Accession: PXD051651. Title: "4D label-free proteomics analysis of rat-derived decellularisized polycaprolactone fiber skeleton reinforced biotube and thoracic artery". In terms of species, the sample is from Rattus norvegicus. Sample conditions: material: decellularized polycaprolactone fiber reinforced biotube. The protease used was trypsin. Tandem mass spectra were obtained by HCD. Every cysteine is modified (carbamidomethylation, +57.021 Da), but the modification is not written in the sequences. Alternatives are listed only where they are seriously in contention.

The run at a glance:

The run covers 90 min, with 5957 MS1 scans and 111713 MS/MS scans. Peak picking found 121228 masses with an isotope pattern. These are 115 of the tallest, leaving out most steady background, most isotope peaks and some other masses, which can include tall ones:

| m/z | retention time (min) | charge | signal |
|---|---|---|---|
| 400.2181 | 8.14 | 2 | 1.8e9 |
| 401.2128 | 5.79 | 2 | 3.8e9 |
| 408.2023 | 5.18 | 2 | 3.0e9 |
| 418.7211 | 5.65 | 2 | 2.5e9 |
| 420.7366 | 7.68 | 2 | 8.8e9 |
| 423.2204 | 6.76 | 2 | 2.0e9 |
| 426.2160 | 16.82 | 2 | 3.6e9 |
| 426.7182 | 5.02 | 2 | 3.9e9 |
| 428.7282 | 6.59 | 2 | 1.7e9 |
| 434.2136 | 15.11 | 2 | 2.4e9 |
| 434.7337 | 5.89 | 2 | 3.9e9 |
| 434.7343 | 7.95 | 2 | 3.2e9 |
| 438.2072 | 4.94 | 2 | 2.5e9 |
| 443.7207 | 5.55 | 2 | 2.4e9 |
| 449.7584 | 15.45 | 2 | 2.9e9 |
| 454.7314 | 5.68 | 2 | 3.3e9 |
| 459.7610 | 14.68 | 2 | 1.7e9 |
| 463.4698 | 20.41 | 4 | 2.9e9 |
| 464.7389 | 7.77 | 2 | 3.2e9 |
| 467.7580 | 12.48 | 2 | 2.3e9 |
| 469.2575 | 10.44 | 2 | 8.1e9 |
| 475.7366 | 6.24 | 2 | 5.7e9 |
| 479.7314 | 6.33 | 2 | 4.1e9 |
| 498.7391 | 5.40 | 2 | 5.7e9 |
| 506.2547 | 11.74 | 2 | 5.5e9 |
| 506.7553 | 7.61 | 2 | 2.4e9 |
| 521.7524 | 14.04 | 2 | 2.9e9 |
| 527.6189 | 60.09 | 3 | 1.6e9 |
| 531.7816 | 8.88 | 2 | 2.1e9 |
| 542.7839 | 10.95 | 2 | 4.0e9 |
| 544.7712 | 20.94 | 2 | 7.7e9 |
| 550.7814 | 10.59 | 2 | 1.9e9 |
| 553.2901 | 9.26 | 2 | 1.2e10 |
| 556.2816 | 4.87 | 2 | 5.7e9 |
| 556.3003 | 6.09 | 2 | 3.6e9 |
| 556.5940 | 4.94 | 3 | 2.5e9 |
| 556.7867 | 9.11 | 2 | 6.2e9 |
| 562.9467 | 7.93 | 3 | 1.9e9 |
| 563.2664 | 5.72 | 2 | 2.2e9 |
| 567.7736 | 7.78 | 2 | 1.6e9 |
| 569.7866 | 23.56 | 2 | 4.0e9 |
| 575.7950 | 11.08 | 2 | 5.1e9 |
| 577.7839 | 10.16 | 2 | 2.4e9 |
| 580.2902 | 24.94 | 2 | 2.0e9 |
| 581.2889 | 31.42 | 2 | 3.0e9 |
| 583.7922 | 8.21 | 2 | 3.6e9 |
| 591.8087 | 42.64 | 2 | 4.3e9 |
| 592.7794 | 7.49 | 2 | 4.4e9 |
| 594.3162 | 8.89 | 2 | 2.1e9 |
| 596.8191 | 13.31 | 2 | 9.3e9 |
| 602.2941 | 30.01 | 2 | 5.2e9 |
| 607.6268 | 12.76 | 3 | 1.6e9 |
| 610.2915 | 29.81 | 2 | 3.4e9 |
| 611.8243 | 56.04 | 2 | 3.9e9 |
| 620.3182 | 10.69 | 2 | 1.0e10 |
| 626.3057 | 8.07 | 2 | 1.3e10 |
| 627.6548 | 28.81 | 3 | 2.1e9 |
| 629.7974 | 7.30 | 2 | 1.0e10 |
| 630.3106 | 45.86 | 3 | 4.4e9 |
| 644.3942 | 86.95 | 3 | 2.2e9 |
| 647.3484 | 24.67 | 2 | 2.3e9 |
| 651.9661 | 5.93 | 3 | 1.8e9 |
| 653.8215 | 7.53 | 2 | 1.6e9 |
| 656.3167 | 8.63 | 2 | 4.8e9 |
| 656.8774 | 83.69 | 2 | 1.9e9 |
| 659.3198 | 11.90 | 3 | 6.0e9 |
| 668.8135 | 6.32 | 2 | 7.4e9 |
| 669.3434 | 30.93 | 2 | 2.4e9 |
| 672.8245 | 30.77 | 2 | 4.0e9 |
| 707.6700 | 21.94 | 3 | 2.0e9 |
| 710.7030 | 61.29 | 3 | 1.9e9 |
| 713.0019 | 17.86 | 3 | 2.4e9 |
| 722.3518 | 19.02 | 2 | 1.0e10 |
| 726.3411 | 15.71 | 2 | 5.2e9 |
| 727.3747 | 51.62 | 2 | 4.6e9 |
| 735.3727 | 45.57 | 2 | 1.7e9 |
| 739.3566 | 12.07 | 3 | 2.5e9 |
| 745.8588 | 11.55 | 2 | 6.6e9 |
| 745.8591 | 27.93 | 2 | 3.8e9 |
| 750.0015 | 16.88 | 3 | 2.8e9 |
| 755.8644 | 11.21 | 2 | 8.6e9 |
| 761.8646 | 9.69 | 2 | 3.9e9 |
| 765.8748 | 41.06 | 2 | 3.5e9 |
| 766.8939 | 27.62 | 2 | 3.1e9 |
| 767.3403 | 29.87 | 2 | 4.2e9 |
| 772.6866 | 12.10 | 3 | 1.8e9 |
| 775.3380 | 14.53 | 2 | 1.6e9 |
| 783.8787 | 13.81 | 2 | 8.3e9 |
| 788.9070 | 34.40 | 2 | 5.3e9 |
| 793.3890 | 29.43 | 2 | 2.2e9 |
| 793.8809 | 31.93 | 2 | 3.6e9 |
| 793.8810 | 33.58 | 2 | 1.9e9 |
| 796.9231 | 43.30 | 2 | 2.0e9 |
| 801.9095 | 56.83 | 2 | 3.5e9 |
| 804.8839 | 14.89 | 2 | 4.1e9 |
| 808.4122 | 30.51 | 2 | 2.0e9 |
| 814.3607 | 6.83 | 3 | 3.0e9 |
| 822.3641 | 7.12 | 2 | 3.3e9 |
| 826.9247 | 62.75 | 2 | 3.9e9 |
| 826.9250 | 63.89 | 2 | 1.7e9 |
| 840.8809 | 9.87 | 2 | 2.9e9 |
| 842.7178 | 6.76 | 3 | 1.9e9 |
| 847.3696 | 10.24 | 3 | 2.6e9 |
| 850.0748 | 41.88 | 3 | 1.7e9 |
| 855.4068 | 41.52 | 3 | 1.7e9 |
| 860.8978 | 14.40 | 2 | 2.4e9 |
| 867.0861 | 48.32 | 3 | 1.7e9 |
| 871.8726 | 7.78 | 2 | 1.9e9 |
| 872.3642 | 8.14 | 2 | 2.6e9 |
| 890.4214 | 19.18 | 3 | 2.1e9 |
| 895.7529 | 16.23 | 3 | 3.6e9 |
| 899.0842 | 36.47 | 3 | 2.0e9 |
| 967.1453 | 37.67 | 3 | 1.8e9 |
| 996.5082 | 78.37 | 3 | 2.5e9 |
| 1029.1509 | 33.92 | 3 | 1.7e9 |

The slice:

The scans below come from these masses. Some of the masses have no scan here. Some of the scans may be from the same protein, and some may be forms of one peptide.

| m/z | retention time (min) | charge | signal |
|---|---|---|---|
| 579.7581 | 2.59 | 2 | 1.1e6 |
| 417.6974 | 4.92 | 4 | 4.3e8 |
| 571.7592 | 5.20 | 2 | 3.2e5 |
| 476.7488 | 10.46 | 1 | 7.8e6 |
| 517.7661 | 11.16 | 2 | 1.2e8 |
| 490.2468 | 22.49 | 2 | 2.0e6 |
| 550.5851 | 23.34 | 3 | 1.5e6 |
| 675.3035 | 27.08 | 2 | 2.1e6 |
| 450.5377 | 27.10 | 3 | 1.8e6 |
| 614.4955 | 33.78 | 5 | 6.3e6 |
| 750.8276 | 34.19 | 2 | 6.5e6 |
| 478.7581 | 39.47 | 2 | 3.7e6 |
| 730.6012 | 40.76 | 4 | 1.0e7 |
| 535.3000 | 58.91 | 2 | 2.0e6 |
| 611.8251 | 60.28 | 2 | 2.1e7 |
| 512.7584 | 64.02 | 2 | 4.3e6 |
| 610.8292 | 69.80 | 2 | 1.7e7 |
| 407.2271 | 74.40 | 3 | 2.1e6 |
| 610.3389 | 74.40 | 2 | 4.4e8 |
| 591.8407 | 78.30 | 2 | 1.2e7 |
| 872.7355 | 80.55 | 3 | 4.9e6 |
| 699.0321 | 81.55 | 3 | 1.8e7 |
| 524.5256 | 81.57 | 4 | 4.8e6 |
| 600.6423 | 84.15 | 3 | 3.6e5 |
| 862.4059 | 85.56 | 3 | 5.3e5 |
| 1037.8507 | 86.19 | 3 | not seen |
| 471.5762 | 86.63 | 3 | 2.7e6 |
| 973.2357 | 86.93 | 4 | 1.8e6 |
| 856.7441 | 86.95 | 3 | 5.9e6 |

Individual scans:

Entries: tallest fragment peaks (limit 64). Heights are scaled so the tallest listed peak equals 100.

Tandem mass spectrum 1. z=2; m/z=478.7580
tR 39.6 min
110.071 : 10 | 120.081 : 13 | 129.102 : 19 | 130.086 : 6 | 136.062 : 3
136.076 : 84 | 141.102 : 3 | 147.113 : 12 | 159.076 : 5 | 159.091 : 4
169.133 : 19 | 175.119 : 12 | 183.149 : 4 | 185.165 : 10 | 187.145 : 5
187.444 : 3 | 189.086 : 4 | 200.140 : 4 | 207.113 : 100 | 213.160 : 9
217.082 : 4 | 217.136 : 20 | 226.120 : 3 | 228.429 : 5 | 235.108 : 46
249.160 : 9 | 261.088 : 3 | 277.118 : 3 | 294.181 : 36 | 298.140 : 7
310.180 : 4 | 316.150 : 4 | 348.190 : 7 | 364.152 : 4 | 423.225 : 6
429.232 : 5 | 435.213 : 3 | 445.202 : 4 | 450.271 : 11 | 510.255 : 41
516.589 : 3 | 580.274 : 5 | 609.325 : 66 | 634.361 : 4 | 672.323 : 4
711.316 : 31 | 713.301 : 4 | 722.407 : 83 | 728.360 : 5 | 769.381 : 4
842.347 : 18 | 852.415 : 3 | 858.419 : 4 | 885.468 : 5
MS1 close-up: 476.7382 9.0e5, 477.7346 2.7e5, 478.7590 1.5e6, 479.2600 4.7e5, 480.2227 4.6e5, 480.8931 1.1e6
Labelled peaks: [(147.113, "y_1+"), (294.181, "y_2+"), (423.225, "y_3+"), (510.255, "y_4+"), (609.325, "y_5+"), (722.407, "y_6+"), (885.468, "y_7+"), (235.108, "b_2+"), (348.190, "b_3+"), (129.102, "y_1-H2O+"), (130.086, "y_1-NH3+"), (207.113, "a_2+"), (185.165, "internal IV-CO"), (189.086, "internal SE-CO"), (213.160, "internal IV"), (217.082, "internal SE"), (277.118, "internal EF"), (298.140, "internal VSE-H2O"), (316.150, "internal VSE"), (364.152, "internal SEF"), (429.232, "internal IVSE"), (120.081, "F immonium"), (136.076, "Y immonium")]
Peptide call: AYIVSEFK 99%
Source protein: Aminopeptidase N (Anpep, P15684)

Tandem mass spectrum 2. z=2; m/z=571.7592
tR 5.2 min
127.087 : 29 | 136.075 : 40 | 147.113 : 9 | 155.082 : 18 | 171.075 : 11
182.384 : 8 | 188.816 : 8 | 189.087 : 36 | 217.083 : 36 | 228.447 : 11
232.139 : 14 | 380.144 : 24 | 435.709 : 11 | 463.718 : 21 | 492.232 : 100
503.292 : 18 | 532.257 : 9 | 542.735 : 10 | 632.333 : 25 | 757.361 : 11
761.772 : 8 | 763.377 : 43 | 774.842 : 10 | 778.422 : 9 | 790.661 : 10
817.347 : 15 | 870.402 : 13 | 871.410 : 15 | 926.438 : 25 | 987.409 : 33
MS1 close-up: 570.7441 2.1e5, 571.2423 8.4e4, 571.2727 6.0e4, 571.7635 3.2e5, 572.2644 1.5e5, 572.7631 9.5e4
Labelled peaks: [(147.113, "y_1+"), (503.292, "y_5+"), (632.333, "y_6+"), (763.377, "y_7+"), (926.438, "y_8+"), (463.718, "y_8++"), (217.083, "b_2+"), (380.144, "b_3+"), (189.087, "a_2+"), (136.075, "Y immonium")]
Peptide call: SEYMEGGNKK 99%
Source protein: Aminopeptidase N (Anpep, P15684)

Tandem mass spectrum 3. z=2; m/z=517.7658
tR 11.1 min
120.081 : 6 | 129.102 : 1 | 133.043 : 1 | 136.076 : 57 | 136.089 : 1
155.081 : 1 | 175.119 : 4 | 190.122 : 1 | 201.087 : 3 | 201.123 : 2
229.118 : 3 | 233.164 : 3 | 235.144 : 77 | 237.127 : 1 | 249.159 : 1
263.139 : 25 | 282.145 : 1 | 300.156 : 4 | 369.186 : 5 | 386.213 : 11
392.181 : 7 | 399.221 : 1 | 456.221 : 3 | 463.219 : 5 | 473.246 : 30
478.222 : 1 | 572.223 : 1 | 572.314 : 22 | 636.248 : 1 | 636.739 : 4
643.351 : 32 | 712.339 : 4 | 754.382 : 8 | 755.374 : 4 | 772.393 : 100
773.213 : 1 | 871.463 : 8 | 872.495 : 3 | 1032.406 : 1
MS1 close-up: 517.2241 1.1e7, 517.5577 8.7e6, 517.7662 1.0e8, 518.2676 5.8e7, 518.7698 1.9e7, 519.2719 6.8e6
Labelled peaks: [(175.119, "y_1+"), (386.213, "y_3+"), (473.246, "y_4+"), (237.127, "y_4++"), (572.314, "y_5+"), (643.351, "y_6+"), (772.393, "y_7+"), (871.463, "y_8+"), (263.139, "b_2+"), (392.181, "b_3+"), (463.219, "b_4+"), (369.186, "y_3-NH3+"), (456.221, "y_4-NH3+"), (754.382, "y_7-H2O+"), (755.374, "y_7-NH3+"), (235.144, "a_2+"), (201.087, "internal EA"), (201.123, "internal VE-CO"), (229.118, "internal VE"), (282.145, "internal VEA-H2O"), (300.156, "internal VEA"), (399.221, "internal VEAV"), (136.076, "Y immonium")]
Peptide call: YVEAVSPNR 99%
Source protein: Aminopeptidase N (Anpep, P15684)

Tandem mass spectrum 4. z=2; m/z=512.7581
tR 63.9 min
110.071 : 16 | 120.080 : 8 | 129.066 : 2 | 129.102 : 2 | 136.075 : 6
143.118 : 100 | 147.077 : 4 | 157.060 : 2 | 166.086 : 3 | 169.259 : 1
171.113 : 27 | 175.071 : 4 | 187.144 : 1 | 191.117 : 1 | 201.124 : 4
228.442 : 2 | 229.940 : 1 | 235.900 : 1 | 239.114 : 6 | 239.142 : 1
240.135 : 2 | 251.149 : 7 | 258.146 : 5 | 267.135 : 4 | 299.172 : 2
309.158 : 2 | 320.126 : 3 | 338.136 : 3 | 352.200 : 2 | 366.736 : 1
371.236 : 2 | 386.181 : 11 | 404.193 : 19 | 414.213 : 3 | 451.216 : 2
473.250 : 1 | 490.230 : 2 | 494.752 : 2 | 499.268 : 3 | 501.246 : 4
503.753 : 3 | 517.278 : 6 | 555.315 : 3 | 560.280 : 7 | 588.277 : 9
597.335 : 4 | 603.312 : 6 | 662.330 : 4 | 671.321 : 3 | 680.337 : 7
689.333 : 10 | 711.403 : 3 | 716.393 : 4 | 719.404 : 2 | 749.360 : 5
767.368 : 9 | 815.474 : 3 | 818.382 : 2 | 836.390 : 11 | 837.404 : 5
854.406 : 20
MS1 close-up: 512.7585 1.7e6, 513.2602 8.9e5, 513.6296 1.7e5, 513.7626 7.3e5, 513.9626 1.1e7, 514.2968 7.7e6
Labelled peaks: [(166.086, "y_1+"), (267.135, "y_2+"), (404.193, "y_3+"), (517.278, "y_4+"), (680.337, "y_5+"), (767.368, "y_6+"), (854.406, "y_7+"), (171.113, "b_2+"), (258.146, "b_3+"), (386.181, "y_3-H2O+"), (499.268, "y_4-H2O+"), (662.330, "y_5-H2O+"), (749.360, "y_6-H2O+"), (836.390, "y_7-H2O+"), (240.135, "b_3-H2O+"), (490.230, "b_5-H2O+"), (603.312, "b_6-H2O+"), (143.118, "a_2+"), (503.753, "precursor-H2O++"), (147.077, "internal SS-CO"), (157.060, "internal SS-H2O"), (175.071, "internal SS"), (201.124, "internal LS"), (239.114, "internal HT"), (251.149, "internal LH"), (320.126, "internal SSY-H2O"), (338.136, "internal SSY"), (352.200, "internal LHT"), (414.213, "internal YLH"), (451.216, "internal LSSY"), (501.246, "internal SYLH"), (110.071, "H immonium"), (120.080, "F immonium"), (136.075, "Y immonium")]
Peptide call: GLSSYLHTF 99%
Source protein: Aminopeptidase N (Anpep, P15684)

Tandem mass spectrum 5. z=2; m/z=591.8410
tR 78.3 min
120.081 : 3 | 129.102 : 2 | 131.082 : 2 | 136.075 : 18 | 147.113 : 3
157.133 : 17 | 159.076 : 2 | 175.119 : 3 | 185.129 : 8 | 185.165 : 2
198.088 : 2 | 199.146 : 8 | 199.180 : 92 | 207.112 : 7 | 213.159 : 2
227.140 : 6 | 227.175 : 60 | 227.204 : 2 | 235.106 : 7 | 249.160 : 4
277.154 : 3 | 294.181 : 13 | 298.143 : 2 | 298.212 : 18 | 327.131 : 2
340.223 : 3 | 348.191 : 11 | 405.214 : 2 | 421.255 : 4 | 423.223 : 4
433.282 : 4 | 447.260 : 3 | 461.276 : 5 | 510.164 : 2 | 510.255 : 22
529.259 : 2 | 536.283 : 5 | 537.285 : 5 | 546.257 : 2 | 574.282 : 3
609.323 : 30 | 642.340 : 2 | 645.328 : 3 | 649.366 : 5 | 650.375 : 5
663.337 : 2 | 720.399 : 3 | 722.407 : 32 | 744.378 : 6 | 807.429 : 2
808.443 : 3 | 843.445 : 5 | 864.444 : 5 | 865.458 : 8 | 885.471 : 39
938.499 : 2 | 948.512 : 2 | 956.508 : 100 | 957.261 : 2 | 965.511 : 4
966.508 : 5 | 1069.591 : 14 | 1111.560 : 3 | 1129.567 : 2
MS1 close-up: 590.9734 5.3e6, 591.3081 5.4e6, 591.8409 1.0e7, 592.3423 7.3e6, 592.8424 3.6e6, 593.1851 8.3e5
Against scan 1, the neutral mass is about 226.17 Da heavier. Shared peaks include scan 1's y_1+, y_2+, y_3+, y_4+, y_5+, y_6+ and y_7+. Moved by the same mass: scan 1's b_2+ to 461.276 (b_4+ here).
Labelled peaks: [(147.113, "y_1+"), (294.181, "y_2+"), (423.223, "y_3+"), (510.255, "y_4+"), (609.323, "y_5+"), (722.407, "y_6+"), (885.471, "y_7+"), (956.508, "y_8+"), (1069.591, "y_9+"), (227.175, "b_2+"), (298.212, "b_3+"), (461.276, "b_4+"), (129.102, "y_1-H2O+"), (277.154, "y_2-NH3+"), (405.214, "y_3-H2O+"), (938.499, "y_8-H2O+"), (199.180, "a_2+"), (433.282, "a_4+"), (157.133, "internal LA-CO"), (185.129, "internal LA"), (185.165, "internal IV-CO"), (207.112, "internal AY-CO"), (213.159, "internal IV"), (235.106, "internal AY"), (348.191, "internal LAY"), (447.260, "internal AYIV"), (120.081, "F immonium"), (136.075, "Y immonium")]
Peptide call: LLAYIVSEFK 99%
Source protein: Aminopeptidase N (Anpep, P15684)

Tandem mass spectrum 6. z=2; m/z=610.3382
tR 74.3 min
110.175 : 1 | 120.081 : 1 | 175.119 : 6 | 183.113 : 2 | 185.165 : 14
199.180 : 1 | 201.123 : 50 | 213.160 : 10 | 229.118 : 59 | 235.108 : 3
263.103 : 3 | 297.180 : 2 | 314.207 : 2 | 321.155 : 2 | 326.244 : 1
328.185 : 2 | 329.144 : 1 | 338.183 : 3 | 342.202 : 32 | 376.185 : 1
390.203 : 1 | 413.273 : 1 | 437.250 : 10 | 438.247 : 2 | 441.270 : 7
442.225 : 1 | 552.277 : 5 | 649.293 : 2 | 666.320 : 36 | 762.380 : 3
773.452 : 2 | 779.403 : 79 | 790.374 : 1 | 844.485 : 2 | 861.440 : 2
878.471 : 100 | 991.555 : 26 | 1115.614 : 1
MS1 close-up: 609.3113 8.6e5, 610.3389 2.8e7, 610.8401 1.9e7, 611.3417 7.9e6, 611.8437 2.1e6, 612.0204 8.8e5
Labelled peaks: [(175.119, "y_1+"), (338.183, "y_2+"), (437.250, "y_3+"), (552.277, "y_4+"), (666.320, "y_5+"), (779.403, "y_6+"), (390.203, "y_6++"), (878.471, "y_7+"), (991.555, "y_8+"), (229.118, "b_2+"), (342.202, "b_3+"), (441.270, "b_4+"), (321.155, "y_2-NH3+"), (649.293, "y_5-NH3+"), (762.380, "y_6-NH3+"), (861.440, "y_7-NH3+"), (201.123, "a_2+"), (314.207, "a_3+"), (413.273, "a_4+"), (185.165, "internal IV-CO"), (213.160, "internal IV"), (326.244, "internal LIV"), (329.144, "internal NDV")]
Peptide call: DLIVLNDVYR 99%
Source protein: Aminopeptidase N (Anpep, P15684)

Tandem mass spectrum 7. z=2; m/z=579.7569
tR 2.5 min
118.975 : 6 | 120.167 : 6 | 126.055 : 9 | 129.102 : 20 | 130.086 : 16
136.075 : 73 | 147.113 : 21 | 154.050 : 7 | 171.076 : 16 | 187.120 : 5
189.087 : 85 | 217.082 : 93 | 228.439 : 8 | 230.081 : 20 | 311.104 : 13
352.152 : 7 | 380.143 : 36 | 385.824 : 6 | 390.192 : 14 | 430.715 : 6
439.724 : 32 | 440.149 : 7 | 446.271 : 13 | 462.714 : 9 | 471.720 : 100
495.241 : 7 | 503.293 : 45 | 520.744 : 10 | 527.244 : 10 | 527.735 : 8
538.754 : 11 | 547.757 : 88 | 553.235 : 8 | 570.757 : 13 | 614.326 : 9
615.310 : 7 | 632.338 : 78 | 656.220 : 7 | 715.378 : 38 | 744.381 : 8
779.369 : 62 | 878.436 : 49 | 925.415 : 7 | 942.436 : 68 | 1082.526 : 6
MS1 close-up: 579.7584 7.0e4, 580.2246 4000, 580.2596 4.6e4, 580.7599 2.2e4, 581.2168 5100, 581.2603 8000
Relative to scan 2, this peptide measures about 16.00 Da heavier. Recurring here: that scan's b_2+, b_3+, y_1+, y_5+ and y_6+. Shifted by that mass, divided by the ion's charge: scan 2's y_7+ to 779.369, y_8+ to 942.436, y_8++ to 471.720.
Labelled peaks: [(147.113, "y_1+"), (446.271, "y_4+"), (503.293, "y_5+"), (632.338, "y_6+"), (779.369, "y_7+"), (390.192, "y_7++"), (942.436, "y_8+"), (471.720, "y_8++"), (217.082, "b_2+"), (380.143, "b_3+"), (656.220, "b_5+"), (129.102, "y_1-H2O+"), (130.086, "y_1-NH3+"), (614.326, "y_6-H2O+"), (615.310, "y_6-NH3+"), (878.436, "y_8-CH4SO+"), (925.415, "y_8-NH3+"), (439.724, "y_8-CH4SO++"), (462.714, "y_8-H2O++"), (527.244, "y_9-H2O++"), (527.735, "y_9-NH3++"), (189.087, "a_2+"), (352.152, "a_3+"), (547.757, "precursor-CH4SO++"), (570.757, "precursor-H2O++"), (311.104, "internal YM[Oxidation]"), (440.149, "internal EYM[Oxidation]"), (136.075, "Y immonium")]
Peptide call: SEYM[Oxidation]EGGNKK 99%
Source protein: Aminopeptidase N (Anpep, P15684)

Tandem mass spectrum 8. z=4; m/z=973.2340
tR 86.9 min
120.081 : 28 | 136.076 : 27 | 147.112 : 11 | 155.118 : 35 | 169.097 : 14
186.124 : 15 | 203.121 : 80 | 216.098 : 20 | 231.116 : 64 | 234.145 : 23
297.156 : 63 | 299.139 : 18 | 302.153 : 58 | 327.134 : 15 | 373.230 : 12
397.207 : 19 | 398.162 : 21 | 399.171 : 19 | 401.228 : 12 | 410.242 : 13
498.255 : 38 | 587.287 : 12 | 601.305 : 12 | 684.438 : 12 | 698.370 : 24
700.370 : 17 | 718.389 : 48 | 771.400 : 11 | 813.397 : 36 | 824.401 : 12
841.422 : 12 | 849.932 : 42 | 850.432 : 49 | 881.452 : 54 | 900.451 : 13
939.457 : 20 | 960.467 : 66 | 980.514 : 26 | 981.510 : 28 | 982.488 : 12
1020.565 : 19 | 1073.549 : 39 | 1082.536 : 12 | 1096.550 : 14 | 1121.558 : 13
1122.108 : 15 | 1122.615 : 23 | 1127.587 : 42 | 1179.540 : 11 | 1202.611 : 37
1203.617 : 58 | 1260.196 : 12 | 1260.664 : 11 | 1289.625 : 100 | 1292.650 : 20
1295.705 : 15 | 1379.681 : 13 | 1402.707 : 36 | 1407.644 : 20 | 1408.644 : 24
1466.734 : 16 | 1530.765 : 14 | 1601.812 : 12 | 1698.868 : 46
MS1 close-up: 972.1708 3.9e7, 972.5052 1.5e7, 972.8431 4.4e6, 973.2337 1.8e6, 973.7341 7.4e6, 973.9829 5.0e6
Labelled peaks: [(147.112, "y_1+"), (234.145, "y_2+"), (397.207, "y_3+"), (498.255, "y_4+"), (698.370, "y_6+"), (813.397, "y_7+"), (960.467, "y_8+"), (1073.549, "y_9+"), (1289.625, "y_11+"), (1402.707, "y_12+"), (1530.765, "y_13+"), (1601.812, "y_14+"), (1698.868, "y_15+"), (849.932, "y_15++"), (900.451, "y_16++"), (982.488, "y_27+++"), (231.116, "b_2+"), (302.153, "b_3+"), (587.287, "b_6+"), (700.370, "b_7+"), (771.400, "b_8+"), (1082.536, "b_11+"), (1379.681, "b_14+"), (1466.734, "b_15+"), (939.457, "b_19++"), (841.422, "y_15-NH3++"), (203.121, "a_2+"), (169.097, "internal PA"), (216.098, "internal NT"), (297.156, "internal PAQ"), (410.242, "internal PAQI"), (120.081, "F immonium"), (136.076, "Y immonium"), (850.432, "y_15++ M+1")]
Peptide call: VMAVDALASSHPLSSPANEVNTPAQISELFDSITYSK 99%
Source protein: Aminopeptidase N (Anpep, P15684)

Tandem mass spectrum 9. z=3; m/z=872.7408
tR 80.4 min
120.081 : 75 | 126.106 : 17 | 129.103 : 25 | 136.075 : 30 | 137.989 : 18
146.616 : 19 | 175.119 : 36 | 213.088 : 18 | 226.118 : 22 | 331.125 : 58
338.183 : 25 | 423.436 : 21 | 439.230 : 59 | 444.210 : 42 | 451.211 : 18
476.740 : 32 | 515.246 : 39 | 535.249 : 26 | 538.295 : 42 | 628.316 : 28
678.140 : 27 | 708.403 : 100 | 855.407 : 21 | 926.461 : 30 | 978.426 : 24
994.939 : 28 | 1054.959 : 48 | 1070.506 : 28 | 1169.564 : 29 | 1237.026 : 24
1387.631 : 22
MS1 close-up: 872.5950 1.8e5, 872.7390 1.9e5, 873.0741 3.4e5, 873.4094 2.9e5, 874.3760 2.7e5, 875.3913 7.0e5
Labelled peaks: [(175.119, "y_1+"), (338.183, "y_2+"), (439.230, "y_3+"), (538.295, "y_4+"), (708.403, "y_6+"), (1169.564, "y_9+"), (1387.631, "y_11+"), (994.939, "y_17++"), (331.125, "b_3+"), (444.210, "b_4+"), (515.246, "b_5+"), (213.088, "internal PD"), (120.081, "F immonium"), (136.075, "Y immonium")]
Peptide call: SDQIALPDFNAGAM[Oxidation]ENW[Dioxidation]GLVTYR 80%; else SDQIALP[Oxidation]DFNAGAMENW[Dioxidation]GLVTYR 10%
Source protein: Aminopeptidase N (Anpep, P15684)

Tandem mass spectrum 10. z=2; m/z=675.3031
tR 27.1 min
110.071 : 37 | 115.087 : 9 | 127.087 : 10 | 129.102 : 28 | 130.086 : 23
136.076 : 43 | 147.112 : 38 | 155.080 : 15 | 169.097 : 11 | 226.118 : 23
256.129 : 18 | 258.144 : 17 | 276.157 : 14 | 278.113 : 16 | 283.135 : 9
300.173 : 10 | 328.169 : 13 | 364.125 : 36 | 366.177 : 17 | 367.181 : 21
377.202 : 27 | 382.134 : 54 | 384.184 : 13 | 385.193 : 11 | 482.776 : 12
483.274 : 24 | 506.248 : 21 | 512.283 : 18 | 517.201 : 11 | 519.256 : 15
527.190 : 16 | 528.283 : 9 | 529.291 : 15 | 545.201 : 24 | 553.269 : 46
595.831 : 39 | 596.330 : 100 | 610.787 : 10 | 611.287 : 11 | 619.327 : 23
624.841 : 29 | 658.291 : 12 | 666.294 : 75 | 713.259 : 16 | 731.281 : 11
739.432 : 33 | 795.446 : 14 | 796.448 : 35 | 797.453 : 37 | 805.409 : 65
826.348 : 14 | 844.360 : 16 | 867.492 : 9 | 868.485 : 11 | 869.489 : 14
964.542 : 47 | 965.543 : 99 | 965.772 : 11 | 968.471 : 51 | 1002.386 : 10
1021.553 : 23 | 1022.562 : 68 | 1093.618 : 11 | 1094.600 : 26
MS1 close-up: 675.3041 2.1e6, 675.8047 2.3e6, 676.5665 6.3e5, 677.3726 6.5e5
Labelled peaks: [(147.112, "y_1+"), (276.157, "y_2+"), (377.202, "y_3+"), (506.248, "y_4+"), (619.327, "y_5+"), (805.409, "y_6+"), (968.471, "y_7+"), (553.269, "y_8++"), (610.787, "y_9++"), (382.134, "b_3+"), (545.201, "b_4+"), (731.281, "b_5+"), (844.360, "b_6+"), (129.102, "y_1-H2O+"), (130.086, "y_1-NH3+"), (258.144, "y_2-H2O+"), (364.125, "b_3-H2O+"), (527.190, "b_4-H2O+"), (713.259, "b_5-H2O+"), (826.348, "b_6-H2O+"), (517.201, "a_4+"), (666.294, "precursor-H2O++"), (300.173, "internal WL"), (110.071, "H immonium"), (136.076, "Y immonium"), (611.287, "y_9++ M+1")]
Peptide call: EDHYWLETEK 99%
Source protein: Aminopeptidase N (Anpep, P15684)

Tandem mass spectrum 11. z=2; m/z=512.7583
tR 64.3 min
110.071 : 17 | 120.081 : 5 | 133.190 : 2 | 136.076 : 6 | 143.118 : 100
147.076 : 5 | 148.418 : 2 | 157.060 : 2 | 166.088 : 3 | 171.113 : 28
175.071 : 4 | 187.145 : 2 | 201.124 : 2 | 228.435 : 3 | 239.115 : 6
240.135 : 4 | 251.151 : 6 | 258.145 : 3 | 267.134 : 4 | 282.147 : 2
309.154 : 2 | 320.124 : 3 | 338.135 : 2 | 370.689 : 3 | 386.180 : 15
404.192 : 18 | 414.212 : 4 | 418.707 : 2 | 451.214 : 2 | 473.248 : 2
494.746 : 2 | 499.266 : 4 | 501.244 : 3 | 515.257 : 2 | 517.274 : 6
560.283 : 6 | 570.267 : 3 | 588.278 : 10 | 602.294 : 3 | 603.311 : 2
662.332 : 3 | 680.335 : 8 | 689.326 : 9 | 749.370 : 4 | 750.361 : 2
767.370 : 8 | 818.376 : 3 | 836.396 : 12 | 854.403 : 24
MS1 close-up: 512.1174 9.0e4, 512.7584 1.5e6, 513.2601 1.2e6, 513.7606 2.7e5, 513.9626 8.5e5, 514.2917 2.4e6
Same precursor as scan 4 and at about the same time. Recurring here: scan 4's b_3+, y_1+, y_2+, y_3+, y_4+, y_5+, y_6+ and y_7+.
Labelled peaks: [(166.088, "y_1+"), (267.134, "y_2+"), (404.192, "y_3+"), (517.274, "y_4+"), (680.335, "y_5+"), (767.370, "y_6+"), (854.403, "y_7+"), (171.113, "b_2+"), (258.145, "b_3+"), (386.180, "y_3-H2O+"), (499.266, "y_4-H2O+"), (662.332, "y_5-H2O+"), (749.370, "y_6-H2O+"), (836.396, "y_7-H2O+"), (418.707, "y_7-H2O++"), (240.135, "b_3-H2O+"), (603.311, "b_6-H2O+"), (370.689, "b_7-H2O++"), (143.118, "a_2+"), (147.076, "internal SS-CO"), (157.060, "internal SS-H2O"), (175.071, "internal SS"), (201.124, "internal LS"), (239.115, "internal HT"), (251.151, "internal LH"), (320.124, "internal SSY-H2O"), (338.135, "internal SSY"), (414.212, "internal YLH"), (501.244, "internal SYLH"), (515.257, "internal YLHT"), (110.071, "H immonium"), (120.081, "F immonium"), (136.076, "Y immonium")]
Peptide call: GLSSYLHTF 99%
Source protein: Aminopeptidase N (Anpep, P15684)

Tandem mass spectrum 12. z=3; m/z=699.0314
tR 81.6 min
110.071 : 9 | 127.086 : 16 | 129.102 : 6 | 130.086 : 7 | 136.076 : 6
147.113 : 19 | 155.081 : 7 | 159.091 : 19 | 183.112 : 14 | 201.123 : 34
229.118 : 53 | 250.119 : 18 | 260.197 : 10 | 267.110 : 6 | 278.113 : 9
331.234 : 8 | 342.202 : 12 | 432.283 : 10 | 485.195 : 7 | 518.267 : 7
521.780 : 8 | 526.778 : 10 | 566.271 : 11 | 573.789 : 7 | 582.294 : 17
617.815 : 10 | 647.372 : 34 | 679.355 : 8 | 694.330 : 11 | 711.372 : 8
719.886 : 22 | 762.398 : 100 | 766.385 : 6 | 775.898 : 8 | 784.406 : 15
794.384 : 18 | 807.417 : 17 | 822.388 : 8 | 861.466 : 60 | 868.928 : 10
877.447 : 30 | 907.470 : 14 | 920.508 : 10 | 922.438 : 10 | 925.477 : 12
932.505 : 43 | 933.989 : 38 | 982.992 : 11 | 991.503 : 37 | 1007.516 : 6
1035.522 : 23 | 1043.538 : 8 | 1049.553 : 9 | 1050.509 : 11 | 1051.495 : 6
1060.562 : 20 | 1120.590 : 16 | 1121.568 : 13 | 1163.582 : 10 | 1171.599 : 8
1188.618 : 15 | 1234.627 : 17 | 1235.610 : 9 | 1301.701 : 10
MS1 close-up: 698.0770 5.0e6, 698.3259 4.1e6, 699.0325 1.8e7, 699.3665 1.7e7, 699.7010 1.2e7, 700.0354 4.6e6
Labelled peaks: [(147.113, "y_1+"), (260.197, "y_2+"), (331.234, "y_3+"), (432.283, "y_4+"), (647.372, "y_6+"), (762.398, "y_7+"), (861.466, "y_8+"), (932.505, "y_9+"), (1060.562, "y_10+"), (1188.618, "y_11+"), (1301.701, "y_12+"), (719.886, "y_13++"), (784.406, "y_14++"), (877.447, "y_15++"), (933.989, "y_16++"), (991.503, "y_17++"), (229.118, "b_2+"), (342.202, "b_3+"), (794.384, "b_6+"), (907.470, "b_7+"), (1035.522, "b_8+"), (518.267, "b_8++"), (1163.582, "b_9+"), (582.294, "b_9++"), (1234.627, "b_10+"), (617.815, "b_10++"), (129.102, "y_1-H2O+"), (130.086, "y_1-NH3+"), (1043.538, "y_10-NH3+"), (521.780, "y_10-H2O++"), (1171.599, "y_11-NH3+"), (711.372, "y_13-NH3++"), (775.898, "y_14-NH3++"), (868.928, "y_15-NH3++"), (925.477, "y_16-NH3++"), (982.992, "y_17-NH3++"), (201.123, "a_2+"), (766.385, "a_6+"), (267.110, "internal EH"), (566.271, "internal LWEH"), (110.071, "H immonium"), (159.091, "W immonium")]
Peptide call: LDLWEHLQQAVDSQTAIK 99%
Source protein: Aminopeptidase N (Anpep, P15684)

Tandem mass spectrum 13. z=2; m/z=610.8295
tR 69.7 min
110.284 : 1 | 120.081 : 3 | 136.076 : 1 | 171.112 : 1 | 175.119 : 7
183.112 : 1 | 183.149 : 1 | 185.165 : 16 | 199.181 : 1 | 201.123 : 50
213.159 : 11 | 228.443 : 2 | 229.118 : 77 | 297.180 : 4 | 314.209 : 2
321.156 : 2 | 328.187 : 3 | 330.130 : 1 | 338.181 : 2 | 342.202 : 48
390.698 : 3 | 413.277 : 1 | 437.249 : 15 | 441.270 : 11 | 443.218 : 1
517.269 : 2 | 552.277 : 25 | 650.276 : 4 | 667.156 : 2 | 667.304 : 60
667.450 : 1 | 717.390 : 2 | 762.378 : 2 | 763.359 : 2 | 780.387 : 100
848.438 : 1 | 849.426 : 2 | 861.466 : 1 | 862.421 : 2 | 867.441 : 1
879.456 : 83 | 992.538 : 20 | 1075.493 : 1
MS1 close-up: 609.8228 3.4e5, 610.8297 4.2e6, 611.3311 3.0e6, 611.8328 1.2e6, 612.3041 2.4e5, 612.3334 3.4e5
Against scan 6, this peptide measures about 0.98 Da heavier. Shared peaks include that scan's b_2+, b_3+, b_4+, y_1+, y_2+, y_3+ and y_4+. Shifted by that mass, divided by the ion's charge: that scan's y_5+ to 667.304, y_6+ to 780.387, y_6++ to 390.698, y_7+ to 879.456, y_8+ to 992.538.
Labelled peaks: [(175.119, "y_1+"), (338.181, "y_2+"), (437.249, "y_3+"), (552.277, "y_4+"), (667.304, "y_5+"), (780.387, "y_6+"), (390.698, "y_6++"), (879.456, "y_7+"), (992.538, "y_8+"), (229.118, "b_2+"), (342.202, "b_3+"), (441.270, "b_4+"), (321.156, "y_2-NH3+"), (650.276, "y_5-NH3+"), (762.378, "y_6-H2O+"), (763.359, "y_6-NH3+"), (201.123, "a_2+"), (314.209, "a_3+"), (413.277, "a_4+"), (185.165, "internal IV-CO"), (213.159, "internal IV"), (328.187, "internal VLN[Deamidated]"), (330.130, "internal N[Deamidated]DV"), (136.076, "Y immonium")]
Peptide call: DLIVLN[Deamidated]DVYR 99%
Source protein: Aminopeptidase N (Anpep, P15684)

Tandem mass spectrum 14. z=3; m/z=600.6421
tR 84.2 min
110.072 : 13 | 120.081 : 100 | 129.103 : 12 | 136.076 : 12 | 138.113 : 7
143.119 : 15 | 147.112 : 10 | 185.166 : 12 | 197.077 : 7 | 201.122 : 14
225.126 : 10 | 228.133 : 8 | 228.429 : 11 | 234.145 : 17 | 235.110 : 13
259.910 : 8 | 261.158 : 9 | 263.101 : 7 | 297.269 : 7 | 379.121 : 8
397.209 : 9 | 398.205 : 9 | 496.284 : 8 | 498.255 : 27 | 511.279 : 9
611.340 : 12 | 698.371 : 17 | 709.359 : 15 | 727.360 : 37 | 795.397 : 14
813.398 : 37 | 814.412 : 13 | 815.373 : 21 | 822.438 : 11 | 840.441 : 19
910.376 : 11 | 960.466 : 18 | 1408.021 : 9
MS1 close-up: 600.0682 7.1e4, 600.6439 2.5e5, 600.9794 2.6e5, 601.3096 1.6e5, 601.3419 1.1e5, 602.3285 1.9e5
Compared with scan 8, the neutral mass is about 2090.00 Da lighter. Recurring here: scan 8's y_1+, y_2+, y_3+, y_4+, y_6+, y_7+ and y_8+.
Labelled peaks: [(147.112, "y_1+"), (234.145, "y_2+"), (397.209, "y_3+"), (498.255, "y_4+"), (611.340, "y_5+"), (698.371, "y_6+"), (813.398, "y_7+"), (960.466, "y_8+"), (398.205, "b_4+"), (727.360, "b_7+"), (840.441, "b_8+"), (129.103, "y_1-H2O+"), (822.438, "b_8-H2O+"), (201.122, "internal IS"), (261.158, "internal LF"), (263.101, "internal FD"), (120.081, "F immonium"), (136.076, "Y immonium")]
Peptide call: TPAQISELFDSITYSK 99%
Source protein: Aminopeptidase N (Anpep, P15684)

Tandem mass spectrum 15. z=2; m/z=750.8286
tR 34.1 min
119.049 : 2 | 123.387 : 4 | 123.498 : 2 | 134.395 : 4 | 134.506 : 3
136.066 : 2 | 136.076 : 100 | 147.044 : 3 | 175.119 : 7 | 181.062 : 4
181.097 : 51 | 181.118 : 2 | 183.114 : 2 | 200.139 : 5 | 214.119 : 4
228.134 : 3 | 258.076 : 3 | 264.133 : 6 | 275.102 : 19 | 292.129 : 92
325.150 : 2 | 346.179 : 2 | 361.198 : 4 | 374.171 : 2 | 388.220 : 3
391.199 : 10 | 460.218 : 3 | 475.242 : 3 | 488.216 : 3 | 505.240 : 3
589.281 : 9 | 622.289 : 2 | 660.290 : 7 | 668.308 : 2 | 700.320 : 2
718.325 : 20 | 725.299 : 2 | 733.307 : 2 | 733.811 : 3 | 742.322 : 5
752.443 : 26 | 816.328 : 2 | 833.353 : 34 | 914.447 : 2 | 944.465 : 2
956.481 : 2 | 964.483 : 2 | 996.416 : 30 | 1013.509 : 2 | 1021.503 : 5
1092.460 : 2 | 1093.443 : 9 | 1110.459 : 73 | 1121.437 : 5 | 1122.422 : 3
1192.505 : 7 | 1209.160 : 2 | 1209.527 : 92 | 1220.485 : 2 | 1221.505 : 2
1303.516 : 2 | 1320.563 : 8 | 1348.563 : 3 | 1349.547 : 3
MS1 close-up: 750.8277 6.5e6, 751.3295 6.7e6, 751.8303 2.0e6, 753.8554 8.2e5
Labelled peaks: [(175.119, "y_1+"), (361.198, "y_2+"), (475.242, "y_3+"), (589.281, "y_4+"), (718.325, "y_5+"), (833.353, "y_6+"), (996.416, "y_7+"), (1110.459, "y_8+"), (1209.527, "y_9+"), (292.129, "b_2+"), (391.199, "b_3+"), (505.240, "b_4+"), (668.308, "b_5+"), (700.320, "y_5-H2O+"), (816.328, "y_6-NH3+"), (1192.505, "y_9-NH3+"), (1320.563, "y_10-NH3+"), (660.290, "y_10-H2O++"), (275.102, "b_2-NH3+"), (374.171, "b_3-NH3+"), (488.216, "b_4-NH3+"), (264.133, "a_2+"), (742.322, "precursor-NH3++"), (200.139, "internal QV-CO"), (214.119, "internal VN"), (228.134, "internal QV"), (136.076, "Y immonium")]
Peptide call: YQVNYDENNWR 99%
Source protein: Aminopeptidase N (Anpep, P15684)

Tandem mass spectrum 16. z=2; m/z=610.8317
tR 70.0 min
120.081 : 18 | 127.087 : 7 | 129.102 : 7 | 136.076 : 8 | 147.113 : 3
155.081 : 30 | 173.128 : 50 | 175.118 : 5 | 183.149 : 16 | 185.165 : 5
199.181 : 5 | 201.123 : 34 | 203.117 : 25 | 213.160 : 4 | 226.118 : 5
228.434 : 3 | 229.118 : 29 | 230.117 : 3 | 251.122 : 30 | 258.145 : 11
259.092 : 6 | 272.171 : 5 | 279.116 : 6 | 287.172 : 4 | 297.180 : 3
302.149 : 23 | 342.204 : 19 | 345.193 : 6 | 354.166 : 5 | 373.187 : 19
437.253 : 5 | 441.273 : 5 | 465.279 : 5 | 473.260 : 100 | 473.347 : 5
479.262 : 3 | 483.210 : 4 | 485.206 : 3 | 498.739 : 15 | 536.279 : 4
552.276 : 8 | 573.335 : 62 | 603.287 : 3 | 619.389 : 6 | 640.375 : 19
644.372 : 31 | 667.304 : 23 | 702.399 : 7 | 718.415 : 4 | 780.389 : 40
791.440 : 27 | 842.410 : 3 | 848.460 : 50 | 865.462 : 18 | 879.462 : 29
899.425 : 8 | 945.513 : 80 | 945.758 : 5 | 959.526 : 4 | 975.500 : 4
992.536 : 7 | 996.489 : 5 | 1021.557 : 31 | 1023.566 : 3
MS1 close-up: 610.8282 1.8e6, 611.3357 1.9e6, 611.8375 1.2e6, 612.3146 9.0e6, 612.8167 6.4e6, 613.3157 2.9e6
Same precursor as scan 13 and at about the same time. The peaks in common include that scan's b_4+, y_1+, y_3+, y_4+, y_5+, y_6+, y_7+ and y_8+.
Labelled peaks: [(175.118, "y_1+"), (437.253, "y_3+"), (552.276, "y_4+"), (667.304, "y_5+"), (780.389, "y_6+"), (879.462, "y_7+"), (992.536, "y_8+"), (229.118, "b_2+"), (342.204, "b_3+"), (441.273, "b_4+"), (975.500, "y_8-NH3+"), (865.462, "b_8-H2O+"), (201.123, "a_2+"), (136.076, "Y immonium")]
Peptide call: DLIVLN[Deamidated]DVYR 99%
Source protein: Aminopeptidase N (Anpep, P15684)

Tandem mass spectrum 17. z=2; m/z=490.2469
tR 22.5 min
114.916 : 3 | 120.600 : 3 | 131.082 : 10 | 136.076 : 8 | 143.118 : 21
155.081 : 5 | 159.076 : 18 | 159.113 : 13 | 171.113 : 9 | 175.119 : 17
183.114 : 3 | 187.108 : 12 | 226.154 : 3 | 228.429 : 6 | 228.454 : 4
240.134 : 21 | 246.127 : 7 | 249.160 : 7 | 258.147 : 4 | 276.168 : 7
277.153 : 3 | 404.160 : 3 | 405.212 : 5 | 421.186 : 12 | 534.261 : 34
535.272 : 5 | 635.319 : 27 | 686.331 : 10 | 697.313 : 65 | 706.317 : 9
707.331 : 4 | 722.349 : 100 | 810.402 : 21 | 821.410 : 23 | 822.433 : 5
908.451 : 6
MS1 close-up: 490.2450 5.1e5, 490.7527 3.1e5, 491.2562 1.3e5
Labelled peaks: [(175.119, "y_1+"), (421.186, "y_3+"), (635.319, "y_5+"), (722.349, "y_6+"), (908.451, "y_8+"), (159.076, "b_2+"), (258.147, "b_3+"), (404.160, "y_3-NH3+"), (240.134, "b_3-H2O+"), (131.082, "a_2+"), (159.113, "internal SV-CO"), (187.108, "internal SV")]
Peptide call: ASVSTIMDR 99%
Source protein: Aminopeptidase N (Anpep, P15684)

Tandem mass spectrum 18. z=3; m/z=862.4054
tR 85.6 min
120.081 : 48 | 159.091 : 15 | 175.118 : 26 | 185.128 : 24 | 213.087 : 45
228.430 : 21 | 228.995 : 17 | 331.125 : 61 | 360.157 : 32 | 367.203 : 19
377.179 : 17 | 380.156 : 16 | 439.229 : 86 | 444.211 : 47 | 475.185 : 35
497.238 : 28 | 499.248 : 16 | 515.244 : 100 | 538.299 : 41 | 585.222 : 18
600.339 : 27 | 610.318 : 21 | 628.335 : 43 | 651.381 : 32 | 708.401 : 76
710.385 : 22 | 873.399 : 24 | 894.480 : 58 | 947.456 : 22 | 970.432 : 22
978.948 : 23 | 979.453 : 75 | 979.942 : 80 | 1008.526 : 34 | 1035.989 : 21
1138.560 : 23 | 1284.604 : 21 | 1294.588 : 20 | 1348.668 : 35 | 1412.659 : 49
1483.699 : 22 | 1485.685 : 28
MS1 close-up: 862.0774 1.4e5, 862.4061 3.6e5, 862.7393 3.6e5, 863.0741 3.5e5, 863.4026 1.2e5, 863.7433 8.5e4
Labelled peaks: [(175.118, "y_1+"), (439.229, "y_3+"), (538.299, "y_4+"), (651.381, "y_5+"), (708.401, "y_6+"), (894.480, "y_7+"), (1008.526, "y_8+"), (1284.604, "y_10+"), (1412.659, "y_12+"), (1483.699, "y_13+"), (873.399, "y_15++"), (979.453, "y_17++"), (1035.989, "y_18++"), (331.125, "b_3+"), (444.211, "b_4+"), (515.244, "b_5+"), (628.335, "b_6+"), (1348.668, "y_12-CH4SO+"), (497.238, "b_5-H2O+"), (610.318, "b_6-H2O+"), (600.339, "a_6+"), (185.128, "internal IA"), (213.087, "internal PD"), (360.157, "internal PDF"), (475.185, "internal PDFN[Deamidated]"), (120.081, "F immonium"), (159.091, "W immonium")]
Peptide call: SDQIALPDFN[Deamidated]AGAM[Oxidation]ENWGLVTYR 90%; else SDQIALPDFNAGAM[Oxidation]ENWGLVTYR as its M+1 isotope 5%
Source protein: Aminopeptidase N (Anpep, P15684)

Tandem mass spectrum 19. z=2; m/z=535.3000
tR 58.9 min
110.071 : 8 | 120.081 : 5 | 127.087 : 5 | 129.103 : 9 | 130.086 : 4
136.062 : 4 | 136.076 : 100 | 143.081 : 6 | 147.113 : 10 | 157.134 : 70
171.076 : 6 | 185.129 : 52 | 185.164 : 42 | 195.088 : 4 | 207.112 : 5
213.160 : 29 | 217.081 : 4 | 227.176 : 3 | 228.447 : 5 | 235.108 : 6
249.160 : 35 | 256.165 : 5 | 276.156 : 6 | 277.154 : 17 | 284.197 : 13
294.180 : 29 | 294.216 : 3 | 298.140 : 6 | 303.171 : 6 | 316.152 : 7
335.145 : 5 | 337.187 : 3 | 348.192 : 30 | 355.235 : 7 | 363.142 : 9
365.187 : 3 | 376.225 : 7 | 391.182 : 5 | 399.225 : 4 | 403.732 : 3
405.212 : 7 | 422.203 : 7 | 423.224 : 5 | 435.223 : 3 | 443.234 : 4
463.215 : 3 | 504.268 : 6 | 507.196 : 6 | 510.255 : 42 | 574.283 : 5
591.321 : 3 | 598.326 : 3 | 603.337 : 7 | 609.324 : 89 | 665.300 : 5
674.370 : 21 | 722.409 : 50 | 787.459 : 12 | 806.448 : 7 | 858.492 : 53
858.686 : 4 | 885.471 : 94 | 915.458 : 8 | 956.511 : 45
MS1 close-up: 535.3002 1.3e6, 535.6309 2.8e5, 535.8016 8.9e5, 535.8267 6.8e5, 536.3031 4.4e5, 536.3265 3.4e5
Relative to scan 5, the neutral mass is about 113.08 Da lighter. The peaks in common include scan 5's y_1+, y_2+, y_3+, y_4+, y_5+, y_6+, y_7+ and y_8+. Shifted by that mass: that scan's b_3+ to 185.129 (b_2+ here), b_4+ to 348.192 (b_3+ here).
Labelled peaks: [(147.113, "y_1+"), (294.180, "y_2+"), (423.224, "y_3+"), (510.255, "y_4+"), (609.324, "y_5+"), (722.409, "y_6+"), (885.471, "y_7+"), (956.511, "y_8+"), (185.129, "b_2+"), (348.192, "b_3+"), (129.103, "y_1-H2O+"), (130.086, "y_1-NH3+"), (277.154, "y_2-NH3+"), (405.212, "y_3-H2O+"), (157.134, "a_2+"), (185.164, "internal IV-CO"), (207.112, "internal AY-CO"), (213.160, "internal IV"), (217.081, "internal SE"), (235.108, "internal AY"), (298.140, "internal VSE-H2O"), (316.152, "internal VSE"), (376.225, "internal YIV"), (463.215, "internal VSEF"), (120.081, "F immonium"), (136.076, "Y immonium")]
Peptide call: LAYIVSEFK 99%
Source protein: Aminopeptidase N (Anpep, P15684)

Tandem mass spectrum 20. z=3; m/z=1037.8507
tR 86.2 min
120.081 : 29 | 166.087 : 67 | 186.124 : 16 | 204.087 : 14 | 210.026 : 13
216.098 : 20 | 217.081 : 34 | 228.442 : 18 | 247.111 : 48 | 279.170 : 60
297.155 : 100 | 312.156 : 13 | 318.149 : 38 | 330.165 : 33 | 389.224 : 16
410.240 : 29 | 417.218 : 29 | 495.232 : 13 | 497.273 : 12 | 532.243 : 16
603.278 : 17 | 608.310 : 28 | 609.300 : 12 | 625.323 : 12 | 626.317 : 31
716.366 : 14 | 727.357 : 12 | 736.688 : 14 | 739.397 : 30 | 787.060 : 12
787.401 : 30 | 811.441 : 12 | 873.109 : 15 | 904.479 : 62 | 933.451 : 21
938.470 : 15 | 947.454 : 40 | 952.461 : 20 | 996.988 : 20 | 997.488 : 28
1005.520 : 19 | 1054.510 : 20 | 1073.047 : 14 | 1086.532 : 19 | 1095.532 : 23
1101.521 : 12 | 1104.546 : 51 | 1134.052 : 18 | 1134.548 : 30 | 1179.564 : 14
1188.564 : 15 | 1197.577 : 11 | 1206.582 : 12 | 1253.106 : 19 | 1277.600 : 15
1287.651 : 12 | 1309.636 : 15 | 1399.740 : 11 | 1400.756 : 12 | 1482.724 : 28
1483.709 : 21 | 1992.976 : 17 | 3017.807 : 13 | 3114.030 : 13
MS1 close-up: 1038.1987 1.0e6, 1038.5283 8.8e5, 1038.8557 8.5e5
Labelled peaks: [(166.087, "y_1+"), (279.170, "y_2+"), (904.479, "y_8+"), (1005.520, "y_9+"), (247.111, "b_2+"), (318.149, "b_3+"), (417.218, "b_4+"), (532.243, "b_5+"), (603.278, "b_6+"), (716.366, "b_7+"), (787.401, "b_8+"), (1482.724, "b_15+"), (947.454, "b_19++"), (1992.976, "b_20+"), (996.988, "b_20++"), (1104.546, "b_22++"), (1188.564, "b_24++"), (1095.532, "b_22-H2O++"), (1179.564, "b_24-H2O++"), (389.224, "a_4+"), (216.098, "internal NT"), (217.081, "internal SE"), (297.155, "internal PAQ"), (312.156, "internal ISE-H2O"), (330.165, "internal ISE"), (410.240, "internal PAQI"), (497.273, "internal PAQIS"), (626.317, "internal PAQISE"), (120.081, "F immonium"), (997.488, "b_20++ M+1")]
Peptide call: VM[Oxidation]AVDALASSHPLSSPANEVNTPAQISELF 99%
Source protein: Aminopeptidase N (Anpep, P15684)

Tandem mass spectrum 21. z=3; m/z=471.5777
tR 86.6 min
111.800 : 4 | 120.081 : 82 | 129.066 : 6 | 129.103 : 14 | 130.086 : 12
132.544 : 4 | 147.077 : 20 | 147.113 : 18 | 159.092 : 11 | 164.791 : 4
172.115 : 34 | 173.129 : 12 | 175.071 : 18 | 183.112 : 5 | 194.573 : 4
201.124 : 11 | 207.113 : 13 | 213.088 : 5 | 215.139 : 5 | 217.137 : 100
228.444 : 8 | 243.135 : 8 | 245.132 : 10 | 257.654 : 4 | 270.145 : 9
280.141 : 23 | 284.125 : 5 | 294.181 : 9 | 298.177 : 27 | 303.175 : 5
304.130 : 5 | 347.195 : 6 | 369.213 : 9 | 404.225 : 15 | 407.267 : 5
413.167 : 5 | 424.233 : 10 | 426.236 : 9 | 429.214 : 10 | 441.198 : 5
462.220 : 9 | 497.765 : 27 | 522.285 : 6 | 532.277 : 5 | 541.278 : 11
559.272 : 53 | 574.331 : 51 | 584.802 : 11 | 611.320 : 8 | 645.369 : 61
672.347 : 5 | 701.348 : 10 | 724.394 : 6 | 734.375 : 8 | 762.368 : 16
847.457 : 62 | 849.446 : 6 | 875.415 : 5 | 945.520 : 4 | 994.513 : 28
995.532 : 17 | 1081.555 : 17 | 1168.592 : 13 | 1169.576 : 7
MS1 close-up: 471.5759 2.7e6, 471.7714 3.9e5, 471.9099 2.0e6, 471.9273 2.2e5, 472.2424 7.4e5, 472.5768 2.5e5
Labelled peaks: [(147.113, "y_1+"), (294.181, "y_2+"), (407.267, "y_3+"), (522.285, "y_4+"), (734.375, "y_6+"), (847.457, "y_7+"), (424.233, "y_7++"), (994.513, "y_8+"), (497.765, "y_8++"), (1081.555, "y_9+"), (541.278, "y_9++"), (1168.592, "y_10+"), (584.802, "y_10++"), (245.132, "b_2+"), (129.103, "y_1-H2O+"), (130.086, "y_1-NH3+"), (532.277, "y_9-H2O++"), (217.137, "a_2+"), (147.077, "internal SS-CO"), (173.129, "internal LS-CO"), (175.071, "internal SS"), (183.112, "internal LS-H2O"), (201.124, "internal LS"), (213.088, "internal T[Dehydrated]E"), (441.198, "internal LT[Dehydrated]ED"), (120.081, "F immonium")]
Peptide call: MLSSFLT[Dehydrated]EDLFK 60%; else MLSSFLTE[Dehydrated]DLFK 25%; else MLSSFLTED[Dehydrated]LFK 5%
Source protein: Aminopeptidase N (Anpep, P15684)

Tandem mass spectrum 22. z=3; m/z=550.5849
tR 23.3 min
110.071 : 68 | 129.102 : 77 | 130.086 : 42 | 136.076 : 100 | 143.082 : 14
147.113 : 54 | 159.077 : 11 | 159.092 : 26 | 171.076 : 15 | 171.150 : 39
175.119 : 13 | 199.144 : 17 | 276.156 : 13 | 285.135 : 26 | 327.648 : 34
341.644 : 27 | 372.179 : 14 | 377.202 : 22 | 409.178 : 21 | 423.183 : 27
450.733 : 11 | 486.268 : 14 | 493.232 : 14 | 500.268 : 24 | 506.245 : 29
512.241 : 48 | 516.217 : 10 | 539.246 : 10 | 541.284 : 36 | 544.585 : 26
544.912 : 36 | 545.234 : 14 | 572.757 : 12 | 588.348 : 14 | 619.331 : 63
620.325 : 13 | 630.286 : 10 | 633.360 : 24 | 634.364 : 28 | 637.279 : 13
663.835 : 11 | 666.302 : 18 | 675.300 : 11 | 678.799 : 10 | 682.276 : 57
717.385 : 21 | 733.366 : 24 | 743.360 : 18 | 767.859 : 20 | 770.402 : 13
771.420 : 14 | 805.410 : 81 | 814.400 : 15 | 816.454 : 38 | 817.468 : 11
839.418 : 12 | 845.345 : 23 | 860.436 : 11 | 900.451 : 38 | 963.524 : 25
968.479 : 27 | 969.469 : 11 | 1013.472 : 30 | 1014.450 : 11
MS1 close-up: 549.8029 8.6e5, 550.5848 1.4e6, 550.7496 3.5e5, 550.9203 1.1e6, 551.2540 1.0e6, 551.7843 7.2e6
Against scan 10, this peptide measures about 300.14 Da heavier. Shared peaks include scan 10's y_1+, y_2+, y_3+, y_4+, y_5+, y_6+ and y_7+. Shifted by that mass: scan 10's b_3+ to 682.276 (b_6+ here), b_4+ to 845.345 (b_7+ here).
Labelled peaks: [(147.113, "y_1+"), (276.156, "y_2+"), (377.202, "y_3+"), (506.245, "y_4+"), (619.331, "y_5+"), (805.410, "y_6+"), (968.479, "y_7+"), (675.300, "y_10++"), (767.859, "y_12++"), (682.276, "b_6+"), (341.644, "b_6++"), (845.345, "b_7+"), (423.183, "b_7++"), (516.217, "b_8++"), (572.757, "b_9++"), (637.279, "b_10++"), (129.102, "y_1-H2O+"), (130.086, "y_1-NH3+"), (666.302, "y_10-H2O++"), (678.799, "b_11-H2O++"), (544.585, "precursor-H2O+++"), (544.912, "precursor-NH3+++"), (110.071, "H immonium"), (136.076, "Y immonium"), (159.092, "W immonium")]
Peptide call: N[Deamidated]GKEDHYWLETEK 98%
Source protein: Aminopeptidase N (Anpep, P15684)

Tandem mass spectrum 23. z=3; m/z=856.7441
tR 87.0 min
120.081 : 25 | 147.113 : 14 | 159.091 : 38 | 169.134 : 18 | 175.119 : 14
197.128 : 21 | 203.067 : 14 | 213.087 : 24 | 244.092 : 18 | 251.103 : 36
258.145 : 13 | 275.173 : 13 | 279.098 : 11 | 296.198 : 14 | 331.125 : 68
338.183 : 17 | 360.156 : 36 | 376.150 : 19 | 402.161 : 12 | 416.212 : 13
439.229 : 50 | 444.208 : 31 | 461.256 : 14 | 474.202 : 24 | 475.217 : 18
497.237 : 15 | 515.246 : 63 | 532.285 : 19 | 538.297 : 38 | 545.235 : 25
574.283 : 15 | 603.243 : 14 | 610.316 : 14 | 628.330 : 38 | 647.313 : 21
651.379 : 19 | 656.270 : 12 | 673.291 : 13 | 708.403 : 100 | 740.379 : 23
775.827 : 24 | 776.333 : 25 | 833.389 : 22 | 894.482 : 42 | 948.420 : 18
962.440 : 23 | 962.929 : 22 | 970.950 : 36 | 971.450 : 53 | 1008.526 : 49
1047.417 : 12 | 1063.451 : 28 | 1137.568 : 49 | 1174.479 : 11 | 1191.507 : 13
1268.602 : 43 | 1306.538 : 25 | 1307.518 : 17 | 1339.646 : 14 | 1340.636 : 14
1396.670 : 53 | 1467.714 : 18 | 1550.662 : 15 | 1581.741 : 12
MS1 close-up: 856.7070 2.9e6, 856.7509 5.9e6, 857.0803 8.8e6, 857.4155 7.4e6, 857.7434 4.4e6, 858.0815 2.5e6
Relative to scan 18, the neutral mass is about 16.98 Da lighter. The peaks in common include that scan's b_6+, y_1+, y_3+, y_4+, y_5+, y_6+, y_7+ and y_8+. Shifted by that mass, divided by the ion's charge: that scan's y_17++ to 970.950.
Labelled peaks: [(175.119, "y_1+"), (338.183, "y_2+"), (439.229, "y_3+"), (538.297, "y_4+"), (651.379, "y_5+"), (708.403, "y_6+"), (894.482, "y_7+"), (1008.526, "y_8+"), (1137.568, "y_9+"), (1268.602, "y_10+"), (1339.646, "y_11+"), (1396.670, "y_12+"), (1467.714, "y_13+"), (1581.741, "y_14+"), (970.950, "y_17++"), (203.067, "b_2+"), (331.125, "b_3+"), (444.208, "b_4+"), (515.246, "b_5+"), (628.330, "b_6+"), (962.440, "y_17-NH3++"), (497.237, "b_5-H2O+"), (610.316, "b_6-H2O+"), (416.212, "a_4+"), (213.087, "internal PD"), (244.092, "internal DQ"), (360.156, "internal PDF"), (545.235, "internal PDFNA"), (120.081, "F immonium"), (159.091, "W immonium"), (971.450, "y_17++ M+1")]
Peptide call: SDQIALPDFNAGAMENWGLVTYR 99%
Source protein: Aminopeptidase N (Anpep, P15684)

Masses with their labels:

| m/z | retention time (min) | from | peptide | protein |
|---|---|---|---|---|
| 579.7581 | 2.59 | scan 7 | SEYM[Oxidation]EGGNKK | Anpep |
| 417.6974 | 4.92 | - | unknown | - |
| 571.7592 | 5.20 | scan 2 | SEYMEGGNKK | Anpep |
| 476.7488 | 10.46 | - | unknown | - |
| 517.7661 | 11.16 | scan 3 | YVEAVSPNR | Anpep |
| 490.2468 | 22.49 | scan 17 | ASVSTIMDR | Anpep |
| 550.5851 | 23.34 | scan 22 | N[Deamidated]GKEDHYWLETEK | Anpep |
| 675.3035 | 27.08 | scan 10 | EDHYWLETEK | Anpep |
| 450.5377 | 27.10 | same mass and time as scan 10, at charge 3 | EDHYWLETEK | Anpep |
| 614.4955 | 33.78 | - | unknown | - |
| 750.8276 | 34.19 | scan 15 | YQVNYDENNWR | Anpep |
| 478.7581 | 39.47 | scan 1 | AYIVSEFK | Anpep |
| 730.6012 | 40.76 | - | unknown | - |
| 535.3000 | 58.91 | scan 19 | LAYIVSEFK | Anpep |
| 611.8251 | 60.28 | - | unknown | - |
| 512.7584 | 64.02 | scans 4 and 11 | GLSSYLHTF | Anpep |
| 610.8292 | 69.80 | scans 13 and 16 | DLIVLN[Deamidated]DVYR | Anpep |
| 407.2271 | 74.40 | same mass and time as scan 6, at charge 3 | DLIVLNDVYR | Anpep |
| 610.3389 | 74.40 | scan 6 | DLIVLNDVYR | Anpep |
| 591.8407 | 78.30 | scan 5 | LLAYIVSEFK | Anpep |
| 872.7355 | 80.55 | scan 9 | SDQIALPDFNAGAM[Oxidation]ENW[Dioxidation]GLVTYR (site uncertain) | Anpep |
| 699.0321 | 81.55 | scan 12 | LDLWEHLQQAVDSQTAIK | Anpep |
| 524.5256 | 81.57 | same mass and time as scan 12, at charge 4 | LDLWEHLQQAVDSQTAIK | Anpep |
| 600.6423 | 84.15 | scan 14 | TPAQISELFDSITYSK | Anpep |
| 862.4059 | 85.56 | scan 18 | SDQIALPDFN[Deamidated]AGAM[Oxidation]ENWGLVTYR | Anpep |
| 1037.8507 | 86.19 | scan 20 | VM[Oxidation]AVDALASSHPLSSPANEVNTPAQISELF | Anpep |
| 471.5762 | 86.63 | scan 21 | MLSSFLT[Dehydrated]EDLFK (site uncertain) | Anpep |
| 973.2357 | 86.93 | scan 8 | VMAVDALASSHPLSSPANEVNTPAQISELFDSITYSK | Anpep |
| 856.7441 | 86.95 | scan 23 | SDQIALPDFNAGAMENWGLVTYR | Anpep |

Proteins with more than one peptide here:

- Scans 1, 2, 3, 4, 5, 6, 7, 8, 9, 10, 11, 12, 13, 14, 15, 16, 17, 18, 19, 20, 21, 22 and 23: 17 peptides of Aminopeptidase N (Anpep, P15684). These scans cover residues 196-205, 278-296, 340-362, 432-478, 485-496, 498-506, 514-531, 534-542, 593-605 and 629-639 of its 965 residues.